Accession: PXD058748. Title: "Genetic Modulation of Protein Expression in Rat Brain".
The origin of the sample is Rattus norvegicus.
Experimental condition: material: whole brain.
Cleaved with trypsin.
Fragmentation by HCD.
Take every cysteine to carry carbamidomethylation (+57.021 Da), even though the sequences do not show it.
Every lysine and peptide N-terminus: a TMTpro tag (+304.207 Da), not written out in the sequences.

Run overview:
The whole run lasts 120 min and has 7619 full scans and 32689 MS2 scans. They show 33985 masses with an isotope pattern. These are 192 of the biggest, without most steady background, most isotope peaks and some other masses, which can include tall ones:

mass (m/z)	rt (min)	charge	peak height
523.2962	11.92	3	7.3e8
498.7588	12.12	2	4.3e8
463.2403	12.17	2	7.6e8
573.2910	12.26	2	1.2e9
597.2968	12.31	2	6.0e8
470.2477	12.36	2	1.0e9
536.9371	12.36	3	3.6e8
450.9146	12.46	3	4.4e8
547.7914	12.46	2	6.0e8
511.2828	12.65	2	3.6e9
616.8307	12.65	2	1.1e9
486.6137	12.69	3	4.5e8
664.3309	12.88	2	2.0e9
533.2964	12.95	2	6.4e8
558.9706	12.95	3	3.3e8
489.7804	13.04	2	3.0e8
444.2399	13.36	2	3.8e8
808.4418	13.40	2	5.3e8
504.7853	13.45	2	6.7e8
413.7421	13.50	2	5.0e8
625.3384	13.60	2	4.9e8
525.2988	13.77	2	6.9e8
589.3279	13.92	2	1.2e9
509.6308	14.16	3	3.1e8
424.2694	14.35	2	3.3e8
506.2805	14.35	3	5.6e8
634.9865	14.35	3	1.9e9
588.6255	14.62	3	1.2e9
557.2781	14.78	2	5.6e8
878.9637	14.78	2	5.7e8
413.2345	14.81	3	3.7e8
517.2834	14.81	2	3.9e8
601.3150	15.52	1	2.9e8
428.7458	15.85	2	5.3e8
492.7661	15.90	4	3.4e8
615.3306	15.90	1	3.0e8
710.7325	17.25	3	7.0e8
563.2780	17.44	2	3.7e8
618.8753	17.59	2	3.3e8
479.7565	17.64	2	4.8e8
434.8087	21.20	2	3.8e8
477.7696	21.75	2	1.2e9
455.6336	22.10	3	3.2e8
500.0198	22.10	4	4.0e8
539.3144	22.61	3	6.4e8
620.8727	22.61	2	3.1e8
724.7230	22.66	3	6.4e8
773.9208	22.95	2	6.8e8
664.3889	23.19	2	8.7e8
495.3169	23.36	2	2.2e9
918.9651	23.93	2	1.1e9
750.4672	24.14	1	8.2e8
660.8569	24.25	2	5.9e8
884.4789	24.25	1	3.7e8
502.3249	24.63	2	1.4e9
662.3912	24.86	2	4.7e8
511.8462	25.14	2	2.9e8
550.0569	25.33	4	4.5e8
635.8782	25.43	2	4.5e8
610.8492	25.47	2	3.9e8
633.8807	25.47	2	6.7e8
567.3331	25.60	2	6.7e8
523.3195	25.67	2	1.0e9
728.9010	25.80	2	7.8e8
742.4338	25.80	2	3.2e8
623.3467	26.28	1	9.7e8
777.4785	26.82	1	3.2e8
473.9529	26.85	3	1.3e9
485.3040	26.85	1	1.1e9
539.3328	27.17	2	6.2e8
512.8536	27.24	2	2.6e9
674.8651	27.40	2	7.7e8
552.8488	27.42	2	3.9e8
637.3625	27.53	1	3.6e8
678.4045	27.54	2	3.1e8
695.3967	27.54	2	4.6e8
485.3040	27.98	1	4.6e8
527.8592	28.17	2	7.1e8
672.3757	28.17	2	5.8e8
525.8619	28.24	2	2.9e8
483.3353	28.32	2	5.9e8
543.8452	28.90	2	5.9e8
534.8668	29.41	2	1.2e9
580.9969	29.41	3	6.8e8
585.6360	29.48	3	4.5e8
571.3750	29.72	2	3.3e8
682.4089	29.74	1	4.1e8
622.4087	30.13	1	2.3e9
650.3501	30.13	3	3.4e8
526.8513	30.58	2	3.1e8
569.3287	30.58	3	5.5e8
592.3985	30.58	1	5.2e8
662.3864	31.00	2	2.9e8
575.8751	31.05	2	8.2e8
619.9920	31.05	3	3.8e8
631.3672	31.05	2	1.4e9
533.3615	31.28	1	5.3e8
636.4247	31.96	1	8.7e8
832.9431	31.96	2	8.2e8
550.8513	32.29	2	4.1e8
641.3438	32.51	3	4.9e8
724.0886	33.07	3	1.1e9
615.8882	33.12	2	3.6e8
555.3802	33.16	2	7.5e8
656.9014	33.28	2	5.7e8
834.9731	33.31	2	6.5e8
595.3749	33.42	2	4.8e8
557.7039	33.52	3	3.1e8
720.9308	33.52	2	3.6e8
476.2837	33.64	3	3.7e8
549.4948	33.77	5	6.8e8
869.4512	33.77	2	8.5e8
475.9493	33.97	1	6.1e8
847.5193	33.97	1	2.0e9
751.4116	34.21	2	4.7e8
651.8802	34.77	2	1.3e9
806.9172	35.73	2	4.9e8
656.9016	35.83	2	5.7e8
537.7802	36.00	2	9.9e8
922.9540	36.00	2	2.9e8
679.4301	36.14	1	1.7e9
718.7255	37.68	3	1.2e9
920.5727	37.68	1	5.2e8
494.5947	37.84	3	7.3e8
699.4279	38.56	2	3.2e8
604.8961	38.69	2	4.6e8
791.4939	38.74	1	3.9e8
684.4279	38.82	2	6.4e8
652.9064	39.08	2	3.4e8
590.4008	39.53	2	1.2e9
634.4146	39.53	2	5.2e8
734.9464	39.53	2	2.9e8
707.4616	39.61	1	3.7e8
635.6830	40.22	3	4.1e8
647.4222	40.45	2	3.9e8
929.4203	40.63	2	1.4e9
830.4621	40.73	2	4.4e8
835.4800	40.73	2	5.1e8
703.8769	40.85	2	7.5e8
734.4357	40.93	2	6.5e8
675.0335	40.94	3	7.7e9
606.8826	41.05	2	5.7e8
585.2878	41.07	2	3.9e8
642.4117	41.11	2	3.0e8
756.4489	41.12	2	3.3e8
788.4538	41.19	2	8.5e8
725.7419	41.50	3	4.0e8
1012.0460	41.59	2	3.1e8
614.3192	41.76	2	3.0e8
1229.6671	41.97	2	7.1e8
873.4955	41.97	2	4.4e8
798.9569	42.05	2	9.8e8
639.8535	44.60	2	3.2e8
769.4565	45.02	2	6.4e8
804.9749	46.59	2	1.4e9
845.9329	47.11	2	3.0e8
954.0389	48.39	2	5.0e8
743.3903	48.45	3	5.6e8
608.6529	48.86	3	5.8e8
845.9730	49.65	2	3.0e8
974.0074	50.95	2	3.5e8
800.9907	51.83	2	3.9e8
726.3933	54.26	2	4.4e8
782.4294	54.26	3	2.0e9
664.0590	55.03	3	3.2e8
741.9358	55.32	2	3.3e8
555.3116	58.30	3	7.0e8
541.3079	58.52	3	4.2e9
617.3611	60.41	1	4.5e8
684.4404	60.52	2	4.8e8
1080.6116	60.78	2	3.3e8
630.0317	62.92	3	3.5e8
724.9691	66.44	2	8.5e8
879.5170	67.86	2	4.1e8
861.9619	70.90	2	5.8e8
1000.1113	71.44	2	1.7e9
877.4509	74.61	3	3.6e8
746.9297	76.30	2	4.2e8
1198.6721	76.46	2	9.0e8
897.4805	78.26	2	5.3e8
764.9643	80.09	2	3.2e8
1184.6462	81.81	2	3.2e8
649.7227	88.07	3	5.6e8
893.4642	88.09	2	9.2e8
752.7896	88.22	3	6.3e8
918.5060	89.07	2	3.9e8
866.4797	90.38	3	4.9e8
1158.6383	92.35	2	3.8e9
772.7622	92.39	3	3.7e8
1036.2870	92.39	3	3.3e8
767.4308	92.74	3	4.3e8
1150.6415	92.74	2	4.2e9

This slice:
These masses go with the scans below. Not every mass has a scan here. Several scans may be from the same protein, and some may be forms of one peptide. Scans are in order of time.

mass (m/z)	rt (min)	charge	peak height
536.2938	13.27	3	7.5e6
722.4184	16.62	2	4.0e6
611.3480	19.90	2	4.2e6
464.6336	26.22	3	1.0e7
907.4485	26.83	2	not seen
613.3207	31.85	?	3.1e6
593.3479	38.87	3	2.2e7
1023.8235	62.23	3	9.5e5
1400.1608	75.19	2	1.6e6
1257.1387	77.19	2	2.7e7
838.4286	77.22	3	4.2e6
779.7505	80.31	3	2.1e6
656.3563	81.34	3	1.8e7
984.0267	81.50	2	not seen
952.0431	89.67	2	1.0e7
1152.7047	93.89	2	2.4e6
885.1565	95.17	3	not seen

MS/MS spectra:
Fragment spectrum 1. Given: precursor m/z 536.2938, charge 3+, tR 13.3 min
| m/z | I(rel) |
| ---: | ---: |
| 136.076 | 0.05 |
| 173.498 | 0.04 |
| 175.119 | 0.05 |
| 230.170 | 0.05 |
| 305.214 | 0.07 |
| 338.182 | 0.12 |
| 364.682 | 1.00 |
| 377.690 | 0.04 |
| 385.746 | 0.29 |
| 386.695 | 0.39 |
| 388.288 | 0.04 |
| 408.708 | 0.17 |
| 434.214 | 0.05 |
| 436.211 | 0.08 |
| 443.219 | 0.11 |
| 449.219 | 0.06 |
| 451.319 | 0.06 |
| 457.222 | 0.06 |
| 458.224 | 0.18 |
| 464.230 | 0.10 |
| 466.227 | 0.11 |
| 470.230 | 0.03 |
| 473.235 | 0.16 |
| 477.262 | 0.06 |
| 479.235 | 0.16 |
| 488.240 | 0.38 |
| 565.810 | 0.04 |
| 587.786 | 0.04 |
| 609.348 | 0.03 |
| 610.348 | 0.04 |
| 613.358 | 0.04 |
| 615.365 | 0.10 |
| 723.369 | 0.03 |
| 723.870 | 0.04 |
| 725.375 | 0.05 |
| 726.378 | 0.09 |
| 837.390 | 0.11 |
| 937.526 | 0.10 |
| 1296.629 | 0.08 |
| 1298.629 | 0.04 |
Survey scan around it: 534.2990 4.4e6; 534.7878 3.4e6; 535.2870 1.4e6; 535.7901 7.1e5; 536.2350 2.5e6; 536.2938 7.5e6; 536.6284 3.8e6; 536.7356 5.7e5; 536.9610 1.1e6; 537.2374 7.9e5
Peak annotations:
451.319 → y1 +K
385.746 → y3^2 +YR
565.810 → y7^2
477.262 → b2 +GD
837.390 → b6
136.076 → imm Y
305.214 → cleaved tag
Candidate peptides: {"GDTSGDYRK": 0.90}
Source protein: Annexin (Anxa11, F7FLB7)

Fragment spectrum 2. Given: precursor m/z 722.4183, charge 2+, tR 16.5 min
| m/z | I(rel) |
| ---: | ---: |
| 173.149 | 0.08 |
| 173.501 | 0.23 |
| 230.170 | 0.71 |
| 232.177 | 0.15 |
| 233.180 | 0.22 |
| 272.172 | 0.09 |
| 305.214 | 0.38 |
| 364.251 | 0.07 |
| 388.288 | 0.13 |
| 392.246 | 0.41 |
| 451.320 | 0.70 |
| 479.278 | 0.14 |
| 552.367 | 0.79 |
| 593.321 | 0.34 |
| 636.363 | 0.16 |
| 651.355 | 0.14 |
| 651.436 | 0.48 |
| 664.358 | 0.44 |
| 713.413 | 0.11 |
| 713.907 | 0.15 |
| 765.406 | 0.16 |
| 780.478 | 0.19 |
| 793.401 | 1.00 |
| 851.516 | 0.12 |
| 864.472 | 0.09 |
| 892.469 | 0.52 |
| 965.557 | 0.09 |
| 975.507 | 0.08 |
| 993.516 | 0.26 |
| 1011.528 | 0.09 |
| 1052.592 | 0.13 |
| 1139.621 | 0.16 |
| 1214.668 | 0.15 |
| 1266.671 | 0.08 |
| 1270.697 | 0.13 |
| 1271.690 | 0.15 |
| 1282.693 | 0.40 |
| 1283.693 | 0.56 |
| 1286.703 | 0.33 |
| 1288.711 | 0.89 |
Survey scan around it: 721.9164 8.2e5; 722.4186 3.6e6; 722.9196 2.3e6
Peak annotations:
451.320 → y1 +K
552.367 → y2 +T
651.436 → y3 +V
780.478 → y4 +E
851.516 → y5 +A
965.557 → y6 +N
1052.592 → y7 +S
392.246 → b1 +S
479.278 → b2 +S
593.321 → b3 +N
664.358 → b4 +A
793.401 → b5 +E
892.469 → b6 +V
993.516 → b7 +T
975.507 → b7-18
364.251 → a1
636.363 → a4
765.406 → a5
864.472 → a6
713.413 → p-18^2
713.907 → p-17^2
305.214 → cleaved tag
Candidate peptides: {"SSNAEVTK": 0.99}
Source protein: Leucine-rich repeat protein SHOC-2 (Shoc2, Q6AYI5)

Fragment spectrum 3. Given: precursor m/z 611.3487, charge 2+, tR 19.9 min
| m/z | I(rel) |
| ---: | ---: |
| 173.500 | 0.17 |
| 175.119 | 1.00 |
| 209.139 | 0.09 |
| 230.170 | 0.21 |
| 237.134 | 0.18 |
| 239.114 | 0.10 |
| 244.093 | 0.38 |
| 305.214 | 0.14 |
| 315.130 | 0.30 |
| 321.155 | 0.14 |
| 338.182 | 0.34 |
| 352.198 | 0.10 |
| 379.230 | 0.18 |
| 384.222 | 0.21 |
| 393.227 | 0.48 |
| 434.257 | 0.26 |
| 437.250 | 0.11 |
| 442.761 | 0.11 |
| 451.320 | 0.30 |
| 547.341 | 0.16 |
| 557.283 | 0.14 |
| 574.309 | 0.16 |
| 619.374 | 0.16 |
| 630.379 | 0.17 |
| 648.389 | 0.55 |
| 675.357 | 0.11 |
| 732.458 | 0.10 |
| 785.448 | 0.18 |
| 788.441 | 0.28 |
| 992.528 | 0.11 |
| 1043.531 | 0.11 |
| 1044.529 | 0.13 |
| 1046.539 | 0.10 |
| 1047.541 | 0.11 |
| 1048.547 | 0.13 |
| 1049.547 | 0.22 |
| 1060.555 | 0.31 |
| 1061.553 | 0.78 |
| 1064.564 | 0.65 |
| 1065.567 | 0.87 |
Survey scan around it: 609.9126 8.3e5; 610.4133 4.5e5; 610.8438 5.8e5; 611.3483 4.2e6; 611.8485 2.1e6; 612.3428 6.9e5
Peak annotations:
175.119 → y1 +R
338.182 → y2 +Y
437.250 → y3 +V
574.309 → y4 +H
675.357 → y5 +T
788.441 → y6 +L
434.257 → b1 +E
547.341 → b2 +L
648.389 → b3 +T
785.448 → b4 +H
393.227 → b4^2
442.761 → b5^2 +V
321.155 → y2-17
557.283 → y4-17
630.379 → b3-18
384.222 → b4-18^2
209.139 → int HV-28
237.134 → int HV
239.114 → int TH
352.198 → int LTH
305.214 → cleaved tag
Candidate peptides: {"ELTHVYR": 0.99}
Source protein: Oxysterol-binding protein (Osbp, D4A9D8)

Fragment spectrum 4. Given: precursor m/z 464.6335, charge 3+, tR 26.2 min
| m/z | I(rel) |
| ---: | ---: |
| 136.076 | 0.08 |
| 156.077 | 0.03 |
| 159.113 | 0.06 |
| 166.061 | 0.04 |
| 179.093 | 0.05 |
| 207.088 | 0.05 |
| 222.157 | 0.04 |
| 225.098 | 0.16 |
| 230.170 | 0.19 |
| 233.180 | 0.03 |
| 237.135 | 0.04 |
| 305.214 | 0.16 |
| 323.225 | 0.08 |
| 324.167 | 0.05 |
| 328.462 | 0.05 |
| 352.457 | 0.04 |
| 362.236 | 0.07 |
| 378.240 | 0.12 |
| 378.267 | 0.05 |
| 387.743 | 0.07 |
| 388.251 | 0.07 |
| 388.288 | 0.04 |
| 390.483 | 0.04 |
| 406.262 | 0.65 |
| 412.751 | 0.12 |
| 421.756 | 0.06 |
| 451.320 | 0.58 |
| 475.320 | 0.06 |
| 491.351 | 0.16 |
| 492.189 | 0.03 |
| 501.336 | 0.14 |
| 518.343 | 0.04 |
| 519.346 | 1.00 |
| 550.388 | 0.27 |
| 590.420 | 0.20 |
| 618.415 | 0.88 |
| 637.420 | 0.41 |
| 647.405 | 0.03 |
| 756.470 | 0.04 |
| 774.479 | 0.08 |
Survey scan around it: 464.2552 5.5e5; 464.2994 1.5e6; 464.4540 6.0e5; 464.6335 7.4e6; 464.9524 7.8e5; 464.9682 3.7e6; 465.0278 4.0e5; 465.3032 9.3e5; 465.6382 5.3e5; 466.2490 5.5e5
Peak annotations:
451.320 → y1 +K
550.388 → y2 +V
637.420 → y3 +S
774.479 → y4 +H
387.743 → y4^2
519.346 → b2 +IT
618.415 → b3 +V
378.240 → b4^2 +H
421.756 → b5^2 +S
756.470 → y4-18
501.336 → b2-18
412.751 → b5-18^2
491.351 → a2
590.420 → a3
207.088 → int HS-18
225.098 → int HS
237.135 → int VH
324.167 → int VHS
305.214 → cleaved tag
Candidate peptides: {"ITVHSVK": 0.35, "LTVHSVK": 0.35, "TIVHSVK": 0.25}
Source protein: Zinc finger protein 827 (Zfp827, A0A8I6AI01), if the peptide is right

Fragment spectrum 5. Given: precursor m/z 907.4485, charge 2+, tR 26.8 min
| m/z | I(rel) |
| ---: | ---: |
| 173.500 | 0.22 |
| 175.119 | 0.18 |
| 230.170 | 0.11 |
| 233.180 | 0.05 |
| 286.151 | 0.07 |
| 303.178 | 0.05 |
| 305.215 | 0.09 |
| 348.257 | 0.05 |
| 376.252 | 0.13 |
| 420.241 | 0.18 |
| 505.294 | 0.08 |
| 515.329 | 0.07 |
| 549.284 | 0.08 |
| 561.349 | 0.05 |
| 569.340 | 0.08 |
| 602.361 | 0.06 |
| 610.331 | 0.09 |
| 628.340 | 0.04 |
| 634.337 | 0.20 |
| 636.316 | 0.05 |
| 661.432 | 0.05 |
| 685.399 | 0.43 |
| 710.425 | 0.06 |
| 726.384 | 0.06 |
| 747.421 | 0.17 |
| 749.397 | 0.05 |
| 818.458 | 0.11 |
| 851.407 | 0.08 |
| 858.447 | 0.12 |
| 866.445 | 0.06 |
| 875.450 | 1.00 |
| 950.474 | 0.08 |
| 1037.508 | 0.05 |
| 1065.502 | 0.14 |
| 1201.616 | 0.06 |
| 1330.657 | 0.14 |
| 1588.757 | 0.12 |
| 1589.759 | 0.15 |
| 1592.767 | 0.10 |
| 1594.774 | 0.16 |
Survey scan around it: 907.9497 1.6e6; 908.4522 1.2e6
Peak annotations:
175.119 → y1 +R
303.178 → y2 +Q
515.329 → y4 +LV
602.361 → y5 +S
749.397 → y6 +M[Oxidation]
420.241 → b1 +D
549.284 → b2 +E
636.316 → b3 +S
851.407 → b5 +TN
950.474 → b6 +V
1065.502 → b7 +D
286.151 → y2-17
685.399 → y6-64
1201.616 → y11-64
1330.657 → y12-64
1037.508 → a7
875.450 → p-64^2
305.215 → cleaved tag
Candidate peptides: {"DESTNVDM[Oxidation]SLVQR": 0.99}
Source protein: Annexin (Anxa11, F7FLB7)

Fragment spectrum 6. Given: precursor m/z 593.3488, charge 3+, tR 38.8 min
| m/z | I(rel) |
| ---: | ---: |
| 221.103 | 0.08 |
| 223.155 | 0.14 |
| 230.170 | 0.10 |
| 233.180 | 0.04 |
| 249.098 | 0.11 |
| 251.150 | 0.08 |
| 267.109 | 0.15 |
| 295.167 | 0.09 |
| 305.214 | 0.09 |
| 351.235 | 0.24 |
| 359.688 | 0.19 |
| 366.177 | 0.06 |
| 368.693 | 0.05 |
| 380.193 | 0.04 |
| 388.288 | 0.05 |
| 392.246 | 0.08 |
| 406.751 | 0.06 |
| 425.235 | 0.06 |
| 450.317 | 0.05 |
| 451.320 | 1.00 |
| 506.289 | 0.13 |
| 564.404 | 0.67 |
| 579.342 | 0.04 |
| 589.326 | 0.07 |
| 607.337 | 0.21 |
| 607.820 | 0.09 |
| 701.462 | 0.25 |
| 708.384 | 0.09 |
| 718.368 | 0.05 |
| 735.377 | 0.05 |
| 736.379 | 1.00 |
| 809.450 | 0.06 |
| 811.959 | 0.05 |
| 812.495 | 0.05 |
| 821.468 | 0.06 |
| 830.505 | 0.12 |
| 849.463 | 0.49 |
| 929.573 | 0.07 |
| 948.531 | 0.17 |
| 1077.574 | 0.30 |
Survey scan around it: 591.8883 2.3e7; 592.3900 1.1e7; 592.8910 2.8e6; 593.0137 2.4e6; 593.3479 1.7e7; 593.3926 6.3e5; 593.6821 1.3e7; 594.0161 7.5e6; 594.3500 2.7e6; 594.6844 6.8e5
Peak annotations:
451.320 → y1 +K
564.404 → y2 +I
701.462 → y3 +H
351.235 → y3^2
830.505 → y4 +E
929.573 → y5 +V
392.246 → b1 +S
506.289 → b2 +N
607.337 → b3 +T
736.379 → b4 +E
849.463 → b5 +I
948.531 → b6 +V
1077.574 → b7 +E
607.820 → b8^2 +H
812.495 → y4-18
406.751 → y4-18^2
589.326 → b3-18
718.368 → b4-18
579.342 → a3
708.384 → a4
821.468 → a5
223.155 → int HI-28
249.098 → int EH-18
251.150 → int HI
267.109 → int EH
366.177 → int VEH
380.193 → int EHI
305.214 → cleaved tag
Candidate peptides: {"SNTEIVEHIK": 0.99}
Source protein: Small ribosomal subunit protein mS25 (Mrps25, Q4QR80)

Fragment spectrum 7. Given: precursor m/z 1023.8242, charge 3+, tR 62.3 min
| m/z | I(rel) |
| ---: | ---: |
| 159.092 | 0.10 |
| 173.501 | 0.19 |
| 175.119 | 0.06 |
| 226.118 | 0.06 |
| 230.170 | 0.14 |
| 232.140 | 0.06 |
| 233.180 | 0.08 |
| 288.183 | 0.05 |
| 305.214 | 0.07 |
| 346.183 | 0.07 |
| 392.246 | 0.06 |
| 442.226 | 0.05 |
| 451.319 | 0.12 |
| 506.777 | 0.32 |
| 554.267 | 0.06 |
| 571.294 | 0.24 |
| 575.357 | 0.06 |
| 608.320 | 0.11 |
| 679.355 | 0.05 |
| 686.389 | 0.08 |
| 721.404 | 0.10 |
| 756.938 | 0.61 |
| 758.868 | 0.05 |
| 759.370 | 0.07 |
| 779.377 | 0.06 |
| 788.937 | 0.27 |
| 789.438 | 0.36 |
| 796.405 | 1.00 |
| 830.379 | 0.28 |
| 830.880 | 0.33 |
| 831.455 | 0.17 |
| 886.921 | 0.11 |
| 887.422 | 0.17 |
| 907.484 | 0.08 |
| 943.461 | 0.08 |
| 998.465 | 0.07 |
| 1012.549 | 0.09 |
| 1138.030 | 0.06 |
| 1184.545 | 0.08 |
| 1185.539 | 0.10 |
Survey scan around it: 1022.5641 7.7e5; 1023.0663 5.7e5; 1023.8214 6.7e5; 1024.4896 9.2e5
Peak annotations:
175.119 → y1 +R
232.140 → y2 +G
346.183 → y3 +N
571.294 → y5 +PQ
796.405 → y7 +PQ
998.465 → y9 +SD
1184.545 → y10 +W
575.357 → b2 +NR
288.183 → b2^2
1012.549 → b6
506.777 → b6^2
830.379 → b12^2
886.921 → b13^2 +L
943.461 → b14^2 +L
554.267 → y5-17
779.377 → y7-17
686.389 → b3-17
226.118 → int QP
159.092 → imm W
305.214 → cleaved tag
830.880 → b12^2 13C
887.422 → b13^2 13C
1185.539 → y10 13C
Candidate peptides: {"NRQPPDSGPMCDLLWSDPQPQNGR": 0.90}
Source protein: Serine/threonine-protein phosphatase 5 (Ppp5c, P53042)

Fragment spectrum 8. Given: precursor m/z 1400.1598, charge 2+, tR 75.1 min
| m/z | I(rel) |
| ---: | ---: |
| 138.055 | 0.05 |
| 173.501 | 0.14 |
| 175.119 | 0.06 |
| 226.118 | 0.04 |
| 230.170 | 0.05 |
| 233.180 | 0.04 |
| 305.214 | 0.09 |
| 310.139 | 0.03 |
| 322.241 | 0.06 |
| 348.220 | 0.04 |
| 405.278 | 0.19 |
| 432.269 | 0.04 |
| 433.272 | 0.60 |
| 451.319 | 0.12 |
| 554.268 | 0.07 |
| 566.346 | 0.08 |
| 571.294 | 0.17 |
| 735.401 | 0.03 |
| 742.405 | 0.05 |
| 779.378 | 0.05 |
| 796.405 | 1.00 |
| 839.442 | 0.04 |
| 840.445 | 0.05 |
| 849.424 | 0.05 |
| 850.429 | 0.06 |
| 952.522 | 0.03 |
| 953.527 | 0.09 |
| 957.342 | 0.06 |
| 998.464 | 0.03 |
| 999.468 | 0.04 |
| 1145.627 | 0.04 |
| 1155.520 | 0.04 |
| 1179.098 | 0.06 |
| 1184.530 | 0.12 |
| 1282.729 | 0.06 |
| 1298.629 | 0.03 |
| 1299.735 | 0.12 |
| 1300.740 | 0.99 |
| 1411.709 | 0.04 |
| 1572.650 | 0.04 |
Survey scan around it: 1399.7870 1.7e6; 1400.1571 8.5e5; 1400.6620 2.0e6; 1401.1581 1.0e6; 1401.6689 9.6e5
Compared with scan 7, the neutral mass is about 270.15 Da lighter. The peaks in common include scan 7's y1, y5, y7 and y9. Moved by the same mass: that scan's b6 to 742.405 (b4 here).
Peak annotations:
175.119 → y1 +R
571.294 → y5
796.405 → y7 +PQ
998.464 → y9 +SD
433.272 → b1 +Q
742.405 → b4 +PPD
554.268 → y5-17
779.378 → y7-17
405.278 → a1
226.118 → int PQ
310.139 → int PPD
305.214 → cleaved tag
Candidate peptides: {"QPPDSGPMCDLLWSDPQPQNGR": 0.90}
Source protein: Serine/threonine-protein phosphatase 5 (Ppp5c, P53042)

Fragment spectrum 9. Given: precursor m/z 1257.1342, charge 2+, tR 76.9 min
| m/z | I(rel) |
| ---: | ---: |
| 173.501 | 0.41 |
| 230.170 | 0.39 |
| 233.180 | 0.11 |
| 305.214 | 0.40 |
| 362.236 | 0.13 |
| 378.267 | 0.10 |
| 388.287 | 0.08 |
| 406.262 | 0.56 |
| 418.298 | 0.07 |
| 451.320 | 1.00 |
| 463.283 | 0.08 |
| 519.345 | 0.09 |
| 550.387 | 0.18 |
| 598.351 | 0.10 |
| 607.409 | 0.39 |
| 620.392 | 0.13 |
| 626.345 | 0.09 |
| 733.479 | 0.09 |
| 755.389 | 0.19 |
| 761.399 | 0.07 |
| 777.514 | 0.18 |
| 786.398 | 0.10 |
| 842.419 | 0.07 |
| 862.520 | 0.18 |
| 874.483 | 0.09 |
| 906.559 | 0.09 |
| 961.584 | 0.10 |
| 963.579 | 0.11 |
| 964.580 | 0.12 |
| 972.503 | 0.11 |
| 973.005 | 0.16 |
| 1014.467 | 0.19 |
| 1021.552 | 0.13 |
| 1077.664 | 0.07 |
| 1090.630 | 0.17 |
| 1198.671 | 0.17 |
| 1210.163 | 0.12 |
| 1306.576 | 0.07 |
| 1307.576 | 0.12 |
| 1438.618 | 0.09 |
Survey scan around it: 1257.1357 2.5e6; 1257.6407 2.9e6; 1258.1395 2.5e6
Peak annotations:
451.320 → y1 +K
550.387 → y2 +V
607.409 → y3 +G
777.514 → y5 +GL
906.559 → y6 +E
963.579 → y7 +G
406.262 → b1 +T
463.283 → b2 +G
626.345 → b3 +Y
755.389 → b4 +E
842.419 → b5 +S
1014.467 → b7 +GD
1306.576 → b9 +YE
378.267 → a1
598.351 → a3
305.214 → cleaved tag
964.580 → y7 13C
Candidate peptides: {"TGYESGDYEMLGEGLGVK": 0.99}
Source protein: Dynactin subunit 2 (Dctn2, Q6AYH5)

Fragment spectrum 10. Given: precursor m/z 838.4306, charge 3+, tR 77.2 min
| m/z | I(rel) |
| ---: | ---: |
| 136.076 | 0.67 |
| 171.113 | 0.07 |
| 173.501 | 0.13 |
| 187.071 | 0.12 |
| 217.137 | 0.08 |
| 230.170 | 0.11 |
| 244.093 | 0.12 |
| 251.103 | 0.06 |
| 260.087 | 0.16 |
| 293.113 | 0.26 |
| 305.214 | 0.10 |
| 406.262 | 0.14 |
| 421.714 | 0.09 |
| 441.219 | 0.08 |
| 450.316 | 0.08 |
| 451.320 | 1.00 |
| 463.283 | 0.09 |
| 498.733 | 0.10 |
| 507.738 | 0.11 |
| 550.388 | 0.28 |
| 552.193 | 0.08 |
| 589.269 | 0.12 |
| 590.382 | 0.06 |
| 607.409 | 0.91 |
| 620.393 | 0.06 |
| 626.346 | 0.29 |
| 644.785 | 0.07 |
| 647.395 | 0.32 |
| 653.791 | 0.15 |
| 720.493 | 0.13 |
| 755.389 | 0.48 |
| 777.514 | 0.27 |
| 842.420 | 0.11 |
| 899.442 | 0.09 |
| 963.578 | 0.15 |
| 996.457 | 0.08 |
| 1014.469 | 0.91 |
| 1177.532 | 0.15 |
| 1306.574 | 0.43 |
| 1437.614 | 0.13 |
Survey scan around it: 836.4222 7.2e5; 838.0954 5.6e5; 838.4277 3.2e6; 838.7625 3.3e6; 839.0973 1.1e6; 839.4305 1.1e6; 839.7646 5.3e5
Same neutral mass as scan 9, at another charge and at about the same time. The peaks in common include that scan's b5, b7, b9, y1, y2, y3, y5 and y7.
Peak annotations:
451.320 → y1 +K
550.388 → y2 +V
607.409 → y3 +G
720.493 → y4 +L
777.514 → y5 +G
963.578 → y7 +GE
406.262 → b1 +T
463.283 → b2 +G
626.346 → b3 +Y
755.389 → b4 +E
842.420 → b5 +S
899.442 → b6 +G
1014.469 → b7 +D
1177.532 → b8 +Y
1306.574 → b9 +E
1437.614 → b10 +M
590.382 → y3-17
996.457 → b7-18
171.113 → int LG
187.071 → int GE
244.093 → int GEG
260.087 → int SGD
293.113 → int YE
136.076 → imm Y
305.214 → cleaved tag
Candidate peptides: {"TGYESGDYEMLGEGLGVK": 0.99}
Source protein: Dynactin subunit 2 (Dctn2, Q6AYH5)

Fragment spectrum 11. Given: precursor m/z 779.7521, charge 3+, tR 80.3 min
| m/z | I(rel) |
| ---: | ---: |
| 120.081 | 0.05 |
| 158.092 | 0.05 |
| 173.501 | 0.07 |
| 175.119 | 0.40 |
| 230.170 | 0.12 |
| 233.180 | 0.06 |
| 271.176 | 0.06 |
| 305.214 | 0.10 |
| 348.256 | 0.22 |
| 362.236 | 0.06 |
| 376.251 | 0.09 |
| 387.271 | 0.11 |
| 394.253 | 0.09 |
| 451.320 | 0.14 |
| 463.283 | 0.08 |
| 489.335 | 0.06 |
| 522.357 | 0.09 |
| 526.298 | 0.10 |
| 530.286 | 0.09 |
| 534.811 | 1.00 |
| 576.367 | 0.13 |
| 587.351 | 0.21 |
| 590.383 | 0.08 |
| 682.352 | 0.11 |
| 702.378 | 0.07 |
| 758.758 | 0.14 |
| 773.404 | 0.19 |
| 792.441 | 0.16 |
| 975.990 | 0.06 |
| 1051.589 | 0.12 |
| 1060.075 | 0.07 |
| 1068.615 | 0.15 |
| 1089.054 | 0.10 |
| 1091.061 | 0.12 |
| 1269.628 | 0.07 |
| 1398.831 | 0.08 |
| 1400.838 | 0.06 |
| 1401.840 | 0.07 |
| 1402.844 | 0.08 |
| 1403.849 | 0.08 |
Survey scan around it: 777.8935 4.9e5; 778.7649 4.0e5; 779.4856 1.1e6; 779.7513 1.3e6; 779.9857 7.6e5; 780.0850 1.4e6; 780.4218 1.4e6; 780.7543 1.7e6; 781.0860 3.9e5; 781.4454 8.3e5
Peak annotations:
175.119 → y1 +R
387.271 → y3 +VL
587.351 → y5 +AE
702.378 → y6 +D
1068.615 → y9 +PLR
534.811 → y9^2
773.404 → y14^2
362.236 → b1 +G
463.283 → b2 +T
576.367 → b3 +I
792.441 → b5 +TD
1269.628 → b10
975.990 → b16^2
158.092 → y1-17
271.176 → y2-17
1051.589 → y9-17
526.298 → y9-17^2
682.352 → int PLRDAE
120.081 → imm F
305.214 → cleaved tag
Candidate peptides: {"GTITDASGFDPLRDAEVLR": 0.99}
Source protein: Annexin (Anxa11, F7FLB7)

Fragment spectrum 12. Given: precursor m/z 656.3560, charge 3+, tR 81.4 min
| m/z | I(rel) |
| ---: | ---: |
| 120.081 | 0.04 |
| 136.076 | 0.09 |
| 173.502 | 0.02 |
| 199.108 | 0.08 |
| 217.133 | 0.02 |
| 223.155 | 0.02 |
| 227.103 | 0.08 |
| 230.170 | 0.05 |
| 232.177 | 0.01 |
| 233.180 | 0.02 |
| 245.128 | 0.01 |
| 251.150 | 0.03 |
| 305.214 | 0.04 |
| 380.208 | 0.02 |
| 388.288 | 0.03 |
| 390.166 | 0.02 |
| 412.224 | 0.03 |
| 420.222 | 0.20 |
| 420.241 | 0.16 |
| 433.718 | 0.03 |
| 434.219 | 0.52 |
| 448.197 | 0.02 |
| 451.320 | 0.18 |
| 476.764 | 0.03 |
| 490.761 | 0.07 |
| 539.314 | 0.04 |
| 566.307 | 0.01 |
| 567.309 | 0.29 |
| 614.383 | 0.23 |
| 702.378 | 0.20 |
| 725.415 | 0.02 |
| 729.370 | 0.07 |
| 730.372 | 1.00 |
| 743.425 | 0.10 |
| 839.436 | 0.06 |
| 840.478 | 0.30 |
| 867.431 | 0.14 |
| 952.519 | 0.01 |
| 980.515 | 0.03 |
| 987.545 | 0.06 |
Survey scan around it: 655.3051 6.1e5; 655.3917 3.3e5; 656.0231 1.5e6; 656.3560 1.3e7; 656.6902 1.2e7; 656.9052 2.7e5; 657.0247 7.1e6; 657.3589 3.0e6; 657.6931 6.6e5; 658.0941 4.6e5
Peak annotations:
451.320 → y1 +K
614.383 → y2 +Y
743.425 → y3 +E
840.478 → y4 +P
987.545 → y5 +F
420.241 → b1 +D
567.309 → b2 +F
730.372 → b3 +Y
867.431 → b4 +H
434.219 → b4^2
980.515 → b5 +L
490.761 → b5^2
725.415 → y3-18
539.314 → a2
702.378 → a3
839.436 → a4
952.519 → a5
199.108 → int PE-28
217.133 → int FP-28
223.155 → int HL-28
227.103 → int PE
245.128 → int FP
251.150 → int HL
390.166 → int PEY
448.197 → int FYH
120.081 → imm F
136.076 → imm Y
305.214 → cleaved tag
Candidate peptides: {"DFYHLFPEYK": 0.99}
Source protein: Carboxypeptidase (Ctsa, A6JXC2)

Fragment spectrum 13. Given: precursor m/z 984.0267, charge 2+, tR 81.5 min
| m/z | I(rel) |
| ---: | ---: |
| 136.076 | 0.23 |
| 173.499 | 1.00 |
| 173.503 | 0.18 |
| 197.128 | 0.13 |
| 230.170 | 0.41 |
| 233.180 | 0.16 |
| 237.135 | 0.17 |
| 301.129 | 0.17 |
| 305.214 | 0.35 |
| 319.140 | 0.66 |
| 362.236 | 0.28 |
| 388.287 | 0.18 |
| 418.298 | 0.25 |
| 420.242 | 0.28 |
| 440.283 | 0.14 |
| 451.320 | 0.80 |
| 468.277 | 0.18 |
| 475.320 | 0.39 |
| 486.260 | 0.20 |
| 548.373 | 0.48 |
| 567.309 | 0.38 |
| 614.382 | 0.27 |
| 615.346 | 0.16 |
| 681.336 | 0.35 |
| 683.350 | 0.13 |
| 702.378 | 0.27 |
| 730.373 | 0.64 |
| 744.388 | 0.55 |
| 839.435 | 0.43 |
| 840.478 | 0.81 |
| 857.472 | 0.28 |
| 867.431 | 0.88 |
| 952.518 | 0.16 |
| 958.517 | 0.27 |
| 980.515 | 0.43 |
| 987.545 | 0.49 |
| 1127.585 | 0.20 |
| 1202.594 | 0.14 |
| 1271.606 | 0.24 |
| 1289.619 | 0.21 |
The same neutral mass as scan 12, at another charge and at about the same time. The peaks in common include that scan's b2, b3, b4, b5, y1, y2, y4 and y5.
Peak annotations:
451.320 → y1 +K
614.382 → y2 +Y
840.478 → y4 +PE
987.545 → y5 +F
420.242 → b1 +D
567.309 → b2 +F
730.373 → b3 +Y
867.431 → b4 +H
980.515 → b5 +L
1127.585 → b6 +F
702.378 → a3
839.435 → a4
952.518 → a5
301.129 → int YH
136.076 → imm Y
305.214 → cleaved tag
Candidate peptides: {"DFYHLFPEYK": 0.99}
Source protein: Carboxypeptidase (Ctsa, A6JXC2)

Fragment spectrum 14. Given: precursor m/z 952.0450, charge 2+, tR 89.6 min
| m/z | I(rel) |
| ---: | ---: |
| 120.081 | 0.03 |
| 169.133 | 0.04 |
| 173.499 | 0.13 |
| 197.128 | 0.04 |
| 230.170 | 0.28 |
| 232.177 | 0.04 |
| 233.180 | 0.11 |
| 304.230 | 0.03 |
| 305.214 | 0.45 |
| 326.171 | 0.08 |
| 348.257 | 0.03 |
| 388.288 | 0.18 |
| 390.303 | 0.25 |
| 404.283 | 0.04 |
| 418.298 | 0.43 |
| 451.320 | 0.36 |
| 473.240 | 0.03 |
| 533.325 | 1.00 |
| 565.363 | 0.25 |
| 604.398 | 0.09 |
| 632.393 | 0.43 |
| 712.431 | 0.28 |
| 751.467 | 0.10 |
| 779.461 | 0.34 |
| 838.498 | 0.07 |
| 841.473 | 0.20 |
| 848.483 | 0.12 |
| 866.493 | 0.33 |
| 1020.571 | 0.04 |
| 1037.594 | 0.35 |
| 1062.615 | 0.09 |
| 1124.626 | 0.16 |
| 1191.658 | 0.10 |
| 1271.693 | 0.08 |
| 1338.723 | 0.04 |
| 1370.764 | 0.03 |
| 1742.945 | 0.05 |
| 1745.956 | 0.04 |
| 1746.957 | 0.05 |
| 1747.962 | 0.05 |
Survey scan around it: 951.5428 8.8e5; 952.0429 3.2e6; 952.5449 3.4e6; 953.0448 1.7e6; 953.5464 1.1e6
Peak annotations:
451.320 → y1 +K
565.363 → y2 +N
712.431 → y3 +F
841.473 → y4 +E
1037.594 → y6 +PV
1124.626 → y7 +S
1271.693 → y8 +F
1370.764 → y9 +V
418.298 → b1 +I
533.325 → b2 +D
632.393 → b3 +V
779.461 → b4 +F
866.493 → b5 +S
1062.615 → b7 +PV
1191.658 → b8 +E
1338.723 → b9 +F
1020.571 → y6-17
848.483 → b5-18
390.303 → a1
604.398 → a3
751.467 → a4
838.498 → a5
169.133 → int PV-28
197.128 → int PV
326.171 → int PVE
473.240 → int PVEF
120.081 → imm F
305.214 → cleaved tag
Candidate peptides: {"IDVFSPVEFNK": 0.99}
Source protein: Vacuolar protein sorting-associated protein 51 homolog (Vps51, A6HZC7)

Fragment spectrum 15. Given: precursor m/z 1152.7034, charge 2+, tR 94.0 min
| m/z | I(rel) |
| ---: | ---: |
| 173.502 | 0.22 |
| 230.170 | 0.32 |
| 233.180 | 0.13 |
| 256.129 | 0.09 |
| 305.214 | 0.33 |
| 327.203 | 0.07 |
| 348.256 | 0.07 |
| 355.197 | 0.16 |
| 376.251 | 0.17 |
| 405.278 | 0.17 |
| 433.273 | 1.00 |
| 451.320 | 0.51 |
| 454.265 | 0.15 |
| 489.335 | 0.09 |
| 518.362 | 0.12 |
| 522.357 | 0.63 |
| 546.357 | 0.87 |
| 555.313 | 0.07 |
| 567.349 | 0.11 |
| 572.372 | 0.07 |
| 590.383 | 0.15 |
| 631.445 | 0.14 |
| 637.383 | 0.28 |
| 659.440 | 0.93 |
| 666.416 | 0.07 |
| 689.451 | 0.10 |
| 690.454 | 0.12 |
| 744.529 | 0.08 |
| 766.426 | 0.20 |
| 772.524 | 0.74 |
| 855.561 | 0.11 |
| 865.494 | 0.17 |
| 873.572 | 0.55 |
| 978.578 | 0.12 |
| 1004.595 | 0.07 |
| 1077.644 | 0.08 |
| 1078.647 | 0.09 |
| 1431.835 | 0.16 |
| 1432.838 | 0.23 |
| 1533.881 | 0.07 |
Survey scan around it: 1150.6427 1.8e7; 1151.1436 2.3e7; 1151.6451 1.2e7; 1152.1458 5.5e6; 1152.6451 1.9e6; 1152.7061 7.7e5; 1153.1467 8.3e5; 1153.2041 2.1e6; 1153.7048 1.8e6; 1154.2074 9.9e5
Peak annotations:
451.320 → y1 +K
522.357 → y2 +A
637.383 → y3 +D
766.426 → y4 +E
865.494 → y5 +V
978.578 → y6 +I
1077.644 → y7 +V
1431.835 → y11
433.273 → b1 +Q
546.357 → b2 +L
659.440 → b3 +L
772.524 → b4 +L
873.572 → b5 +T
855.561 → b5-18
405.278 → a1
518.362 → a2
631.445 → a3
744.529 → a4
256.129 → int PSA
355.197 → int PSAV
454.265 → int PSAVV
567.349 → int PSAVVI
305.214 → cleaved tag
1078.647 → y7 13C
1432.838 → y11 13C
Candidate peptides: {"QLLLTPSAVVIVEDAK": 0.99}
Source protein: Unconventional myosin-Ic (Myo1c, Q63355)

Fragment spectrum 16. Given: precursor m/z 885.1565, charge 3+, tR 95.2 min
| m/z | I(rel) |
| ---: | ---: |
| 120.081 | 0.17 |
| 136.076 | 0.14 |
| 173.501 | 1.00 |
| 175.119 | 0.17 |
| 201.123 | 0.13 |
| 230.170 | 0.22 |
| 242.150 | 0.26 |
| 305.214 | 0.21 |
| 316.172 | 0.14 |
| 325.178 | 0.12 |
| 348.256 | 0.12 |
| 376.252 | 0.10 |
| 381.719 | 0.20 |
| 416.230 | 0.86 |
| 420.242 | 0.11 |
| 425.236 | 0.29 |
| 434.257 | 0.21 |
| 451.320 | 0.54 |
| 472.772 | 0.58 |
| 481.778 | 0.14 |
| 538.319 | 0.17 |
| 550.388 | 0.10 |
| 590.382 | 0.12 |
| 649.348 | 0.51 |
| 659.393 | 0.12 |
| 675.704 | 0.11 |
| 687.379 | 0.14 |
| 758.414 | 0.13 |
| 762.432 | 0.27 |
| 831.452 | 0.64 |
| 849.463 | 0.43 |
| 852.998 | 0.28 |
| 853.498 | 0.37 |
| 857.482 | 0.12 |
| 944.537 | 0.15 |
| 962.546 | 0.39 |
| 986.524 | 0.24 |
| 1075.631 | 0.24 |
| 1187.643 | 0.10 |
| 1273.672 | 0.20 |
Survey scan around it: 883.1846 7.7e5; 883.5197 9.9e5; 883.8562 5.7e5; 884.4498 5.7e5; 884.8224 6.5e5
Peak annotations:
175.119 → y1 +R
434.257 → b1 +E
649.348 → b3 +SQ
762.432 → b4 +I
849.463 → b5 +S
962.546 → b6 +L
1075.631 → b7 +L
687.379 → y6-64
758.414 → y7-64
857.482 → y8-64
986.524 → y9-64
1273.672 → y12-64
831.452 → b5-18
944.537 → b6-18
305.214 → cleaved tag
Candidate peptides: {"ESQISLLQLSTVEVATQLSM[Oxidation]R": 0.90}
Source protein: Rap guanine nucleotide exchange factor 2 (Rapgef2, F1M386)

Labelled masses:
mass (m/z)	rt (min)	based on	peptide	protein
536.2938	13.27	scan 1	GDTSGDYRK	Anxa11
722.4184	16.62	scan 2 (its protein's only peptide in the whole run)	SSNAEVTK	Shoc2 (rests on one peptide)
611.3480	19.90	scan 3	ELTHVYR	Osbp
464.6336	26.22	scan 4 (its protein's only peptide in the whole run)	ITVHSVK (only a guess)	Zfp827, if the peptide is right (rests on one peptide)
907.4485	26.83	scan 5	DESTNVDM[Oxidation]SLVQR	Anxa11
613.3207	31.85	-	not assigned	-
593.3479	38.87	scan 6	SNTEIVEHIK	Mrps25
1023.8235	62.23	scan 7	NRQPPDSGPMCDLLWSDPQPQNGR	Ppp5c
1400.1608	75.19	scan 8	QPPDSGPMCDLLWSDPQPQNGR	Ppp5c
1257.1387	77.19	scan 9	TGYESGDYEMLGEGLGVK	Dctn2
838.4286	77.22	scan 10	TGYESGDYEMLGEGLGVK	Dctn2
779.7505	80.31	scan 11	GTITDASGFDPLRDAEVLR	Anxa11
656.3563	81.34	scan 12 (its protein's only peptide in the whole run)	DFYHLFPEYK	Ctsa (rests on one peptide)
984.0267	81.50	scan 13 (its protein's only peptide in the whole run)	DFYHLFPEYK	Ctsa (rests on one peptide)
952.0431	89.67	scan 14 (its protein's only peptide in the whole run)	IDVFSPVEFNK	Vps51 (rests on one peptide)
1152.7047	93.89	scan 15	QLLLTPSAVVIVEDAK	Myo1c
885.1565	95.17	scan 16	ESQISLLQLSTVEVATQLSM[Oxidation]R	Rapgef2

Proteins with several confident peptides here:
- Scans 1, 5 and 11: 3 peptides of Annexin (Anxa11, F7FLB7). These scans cover residues 293-311, 448-460 and 588-596 of its 606 residues.
- Scans 7 and 8: 2 peptides of Serine/threonine-protein phosphatase 5 (Ppp5c, P53042). These scans cover residues 372-395 of its 499 residues.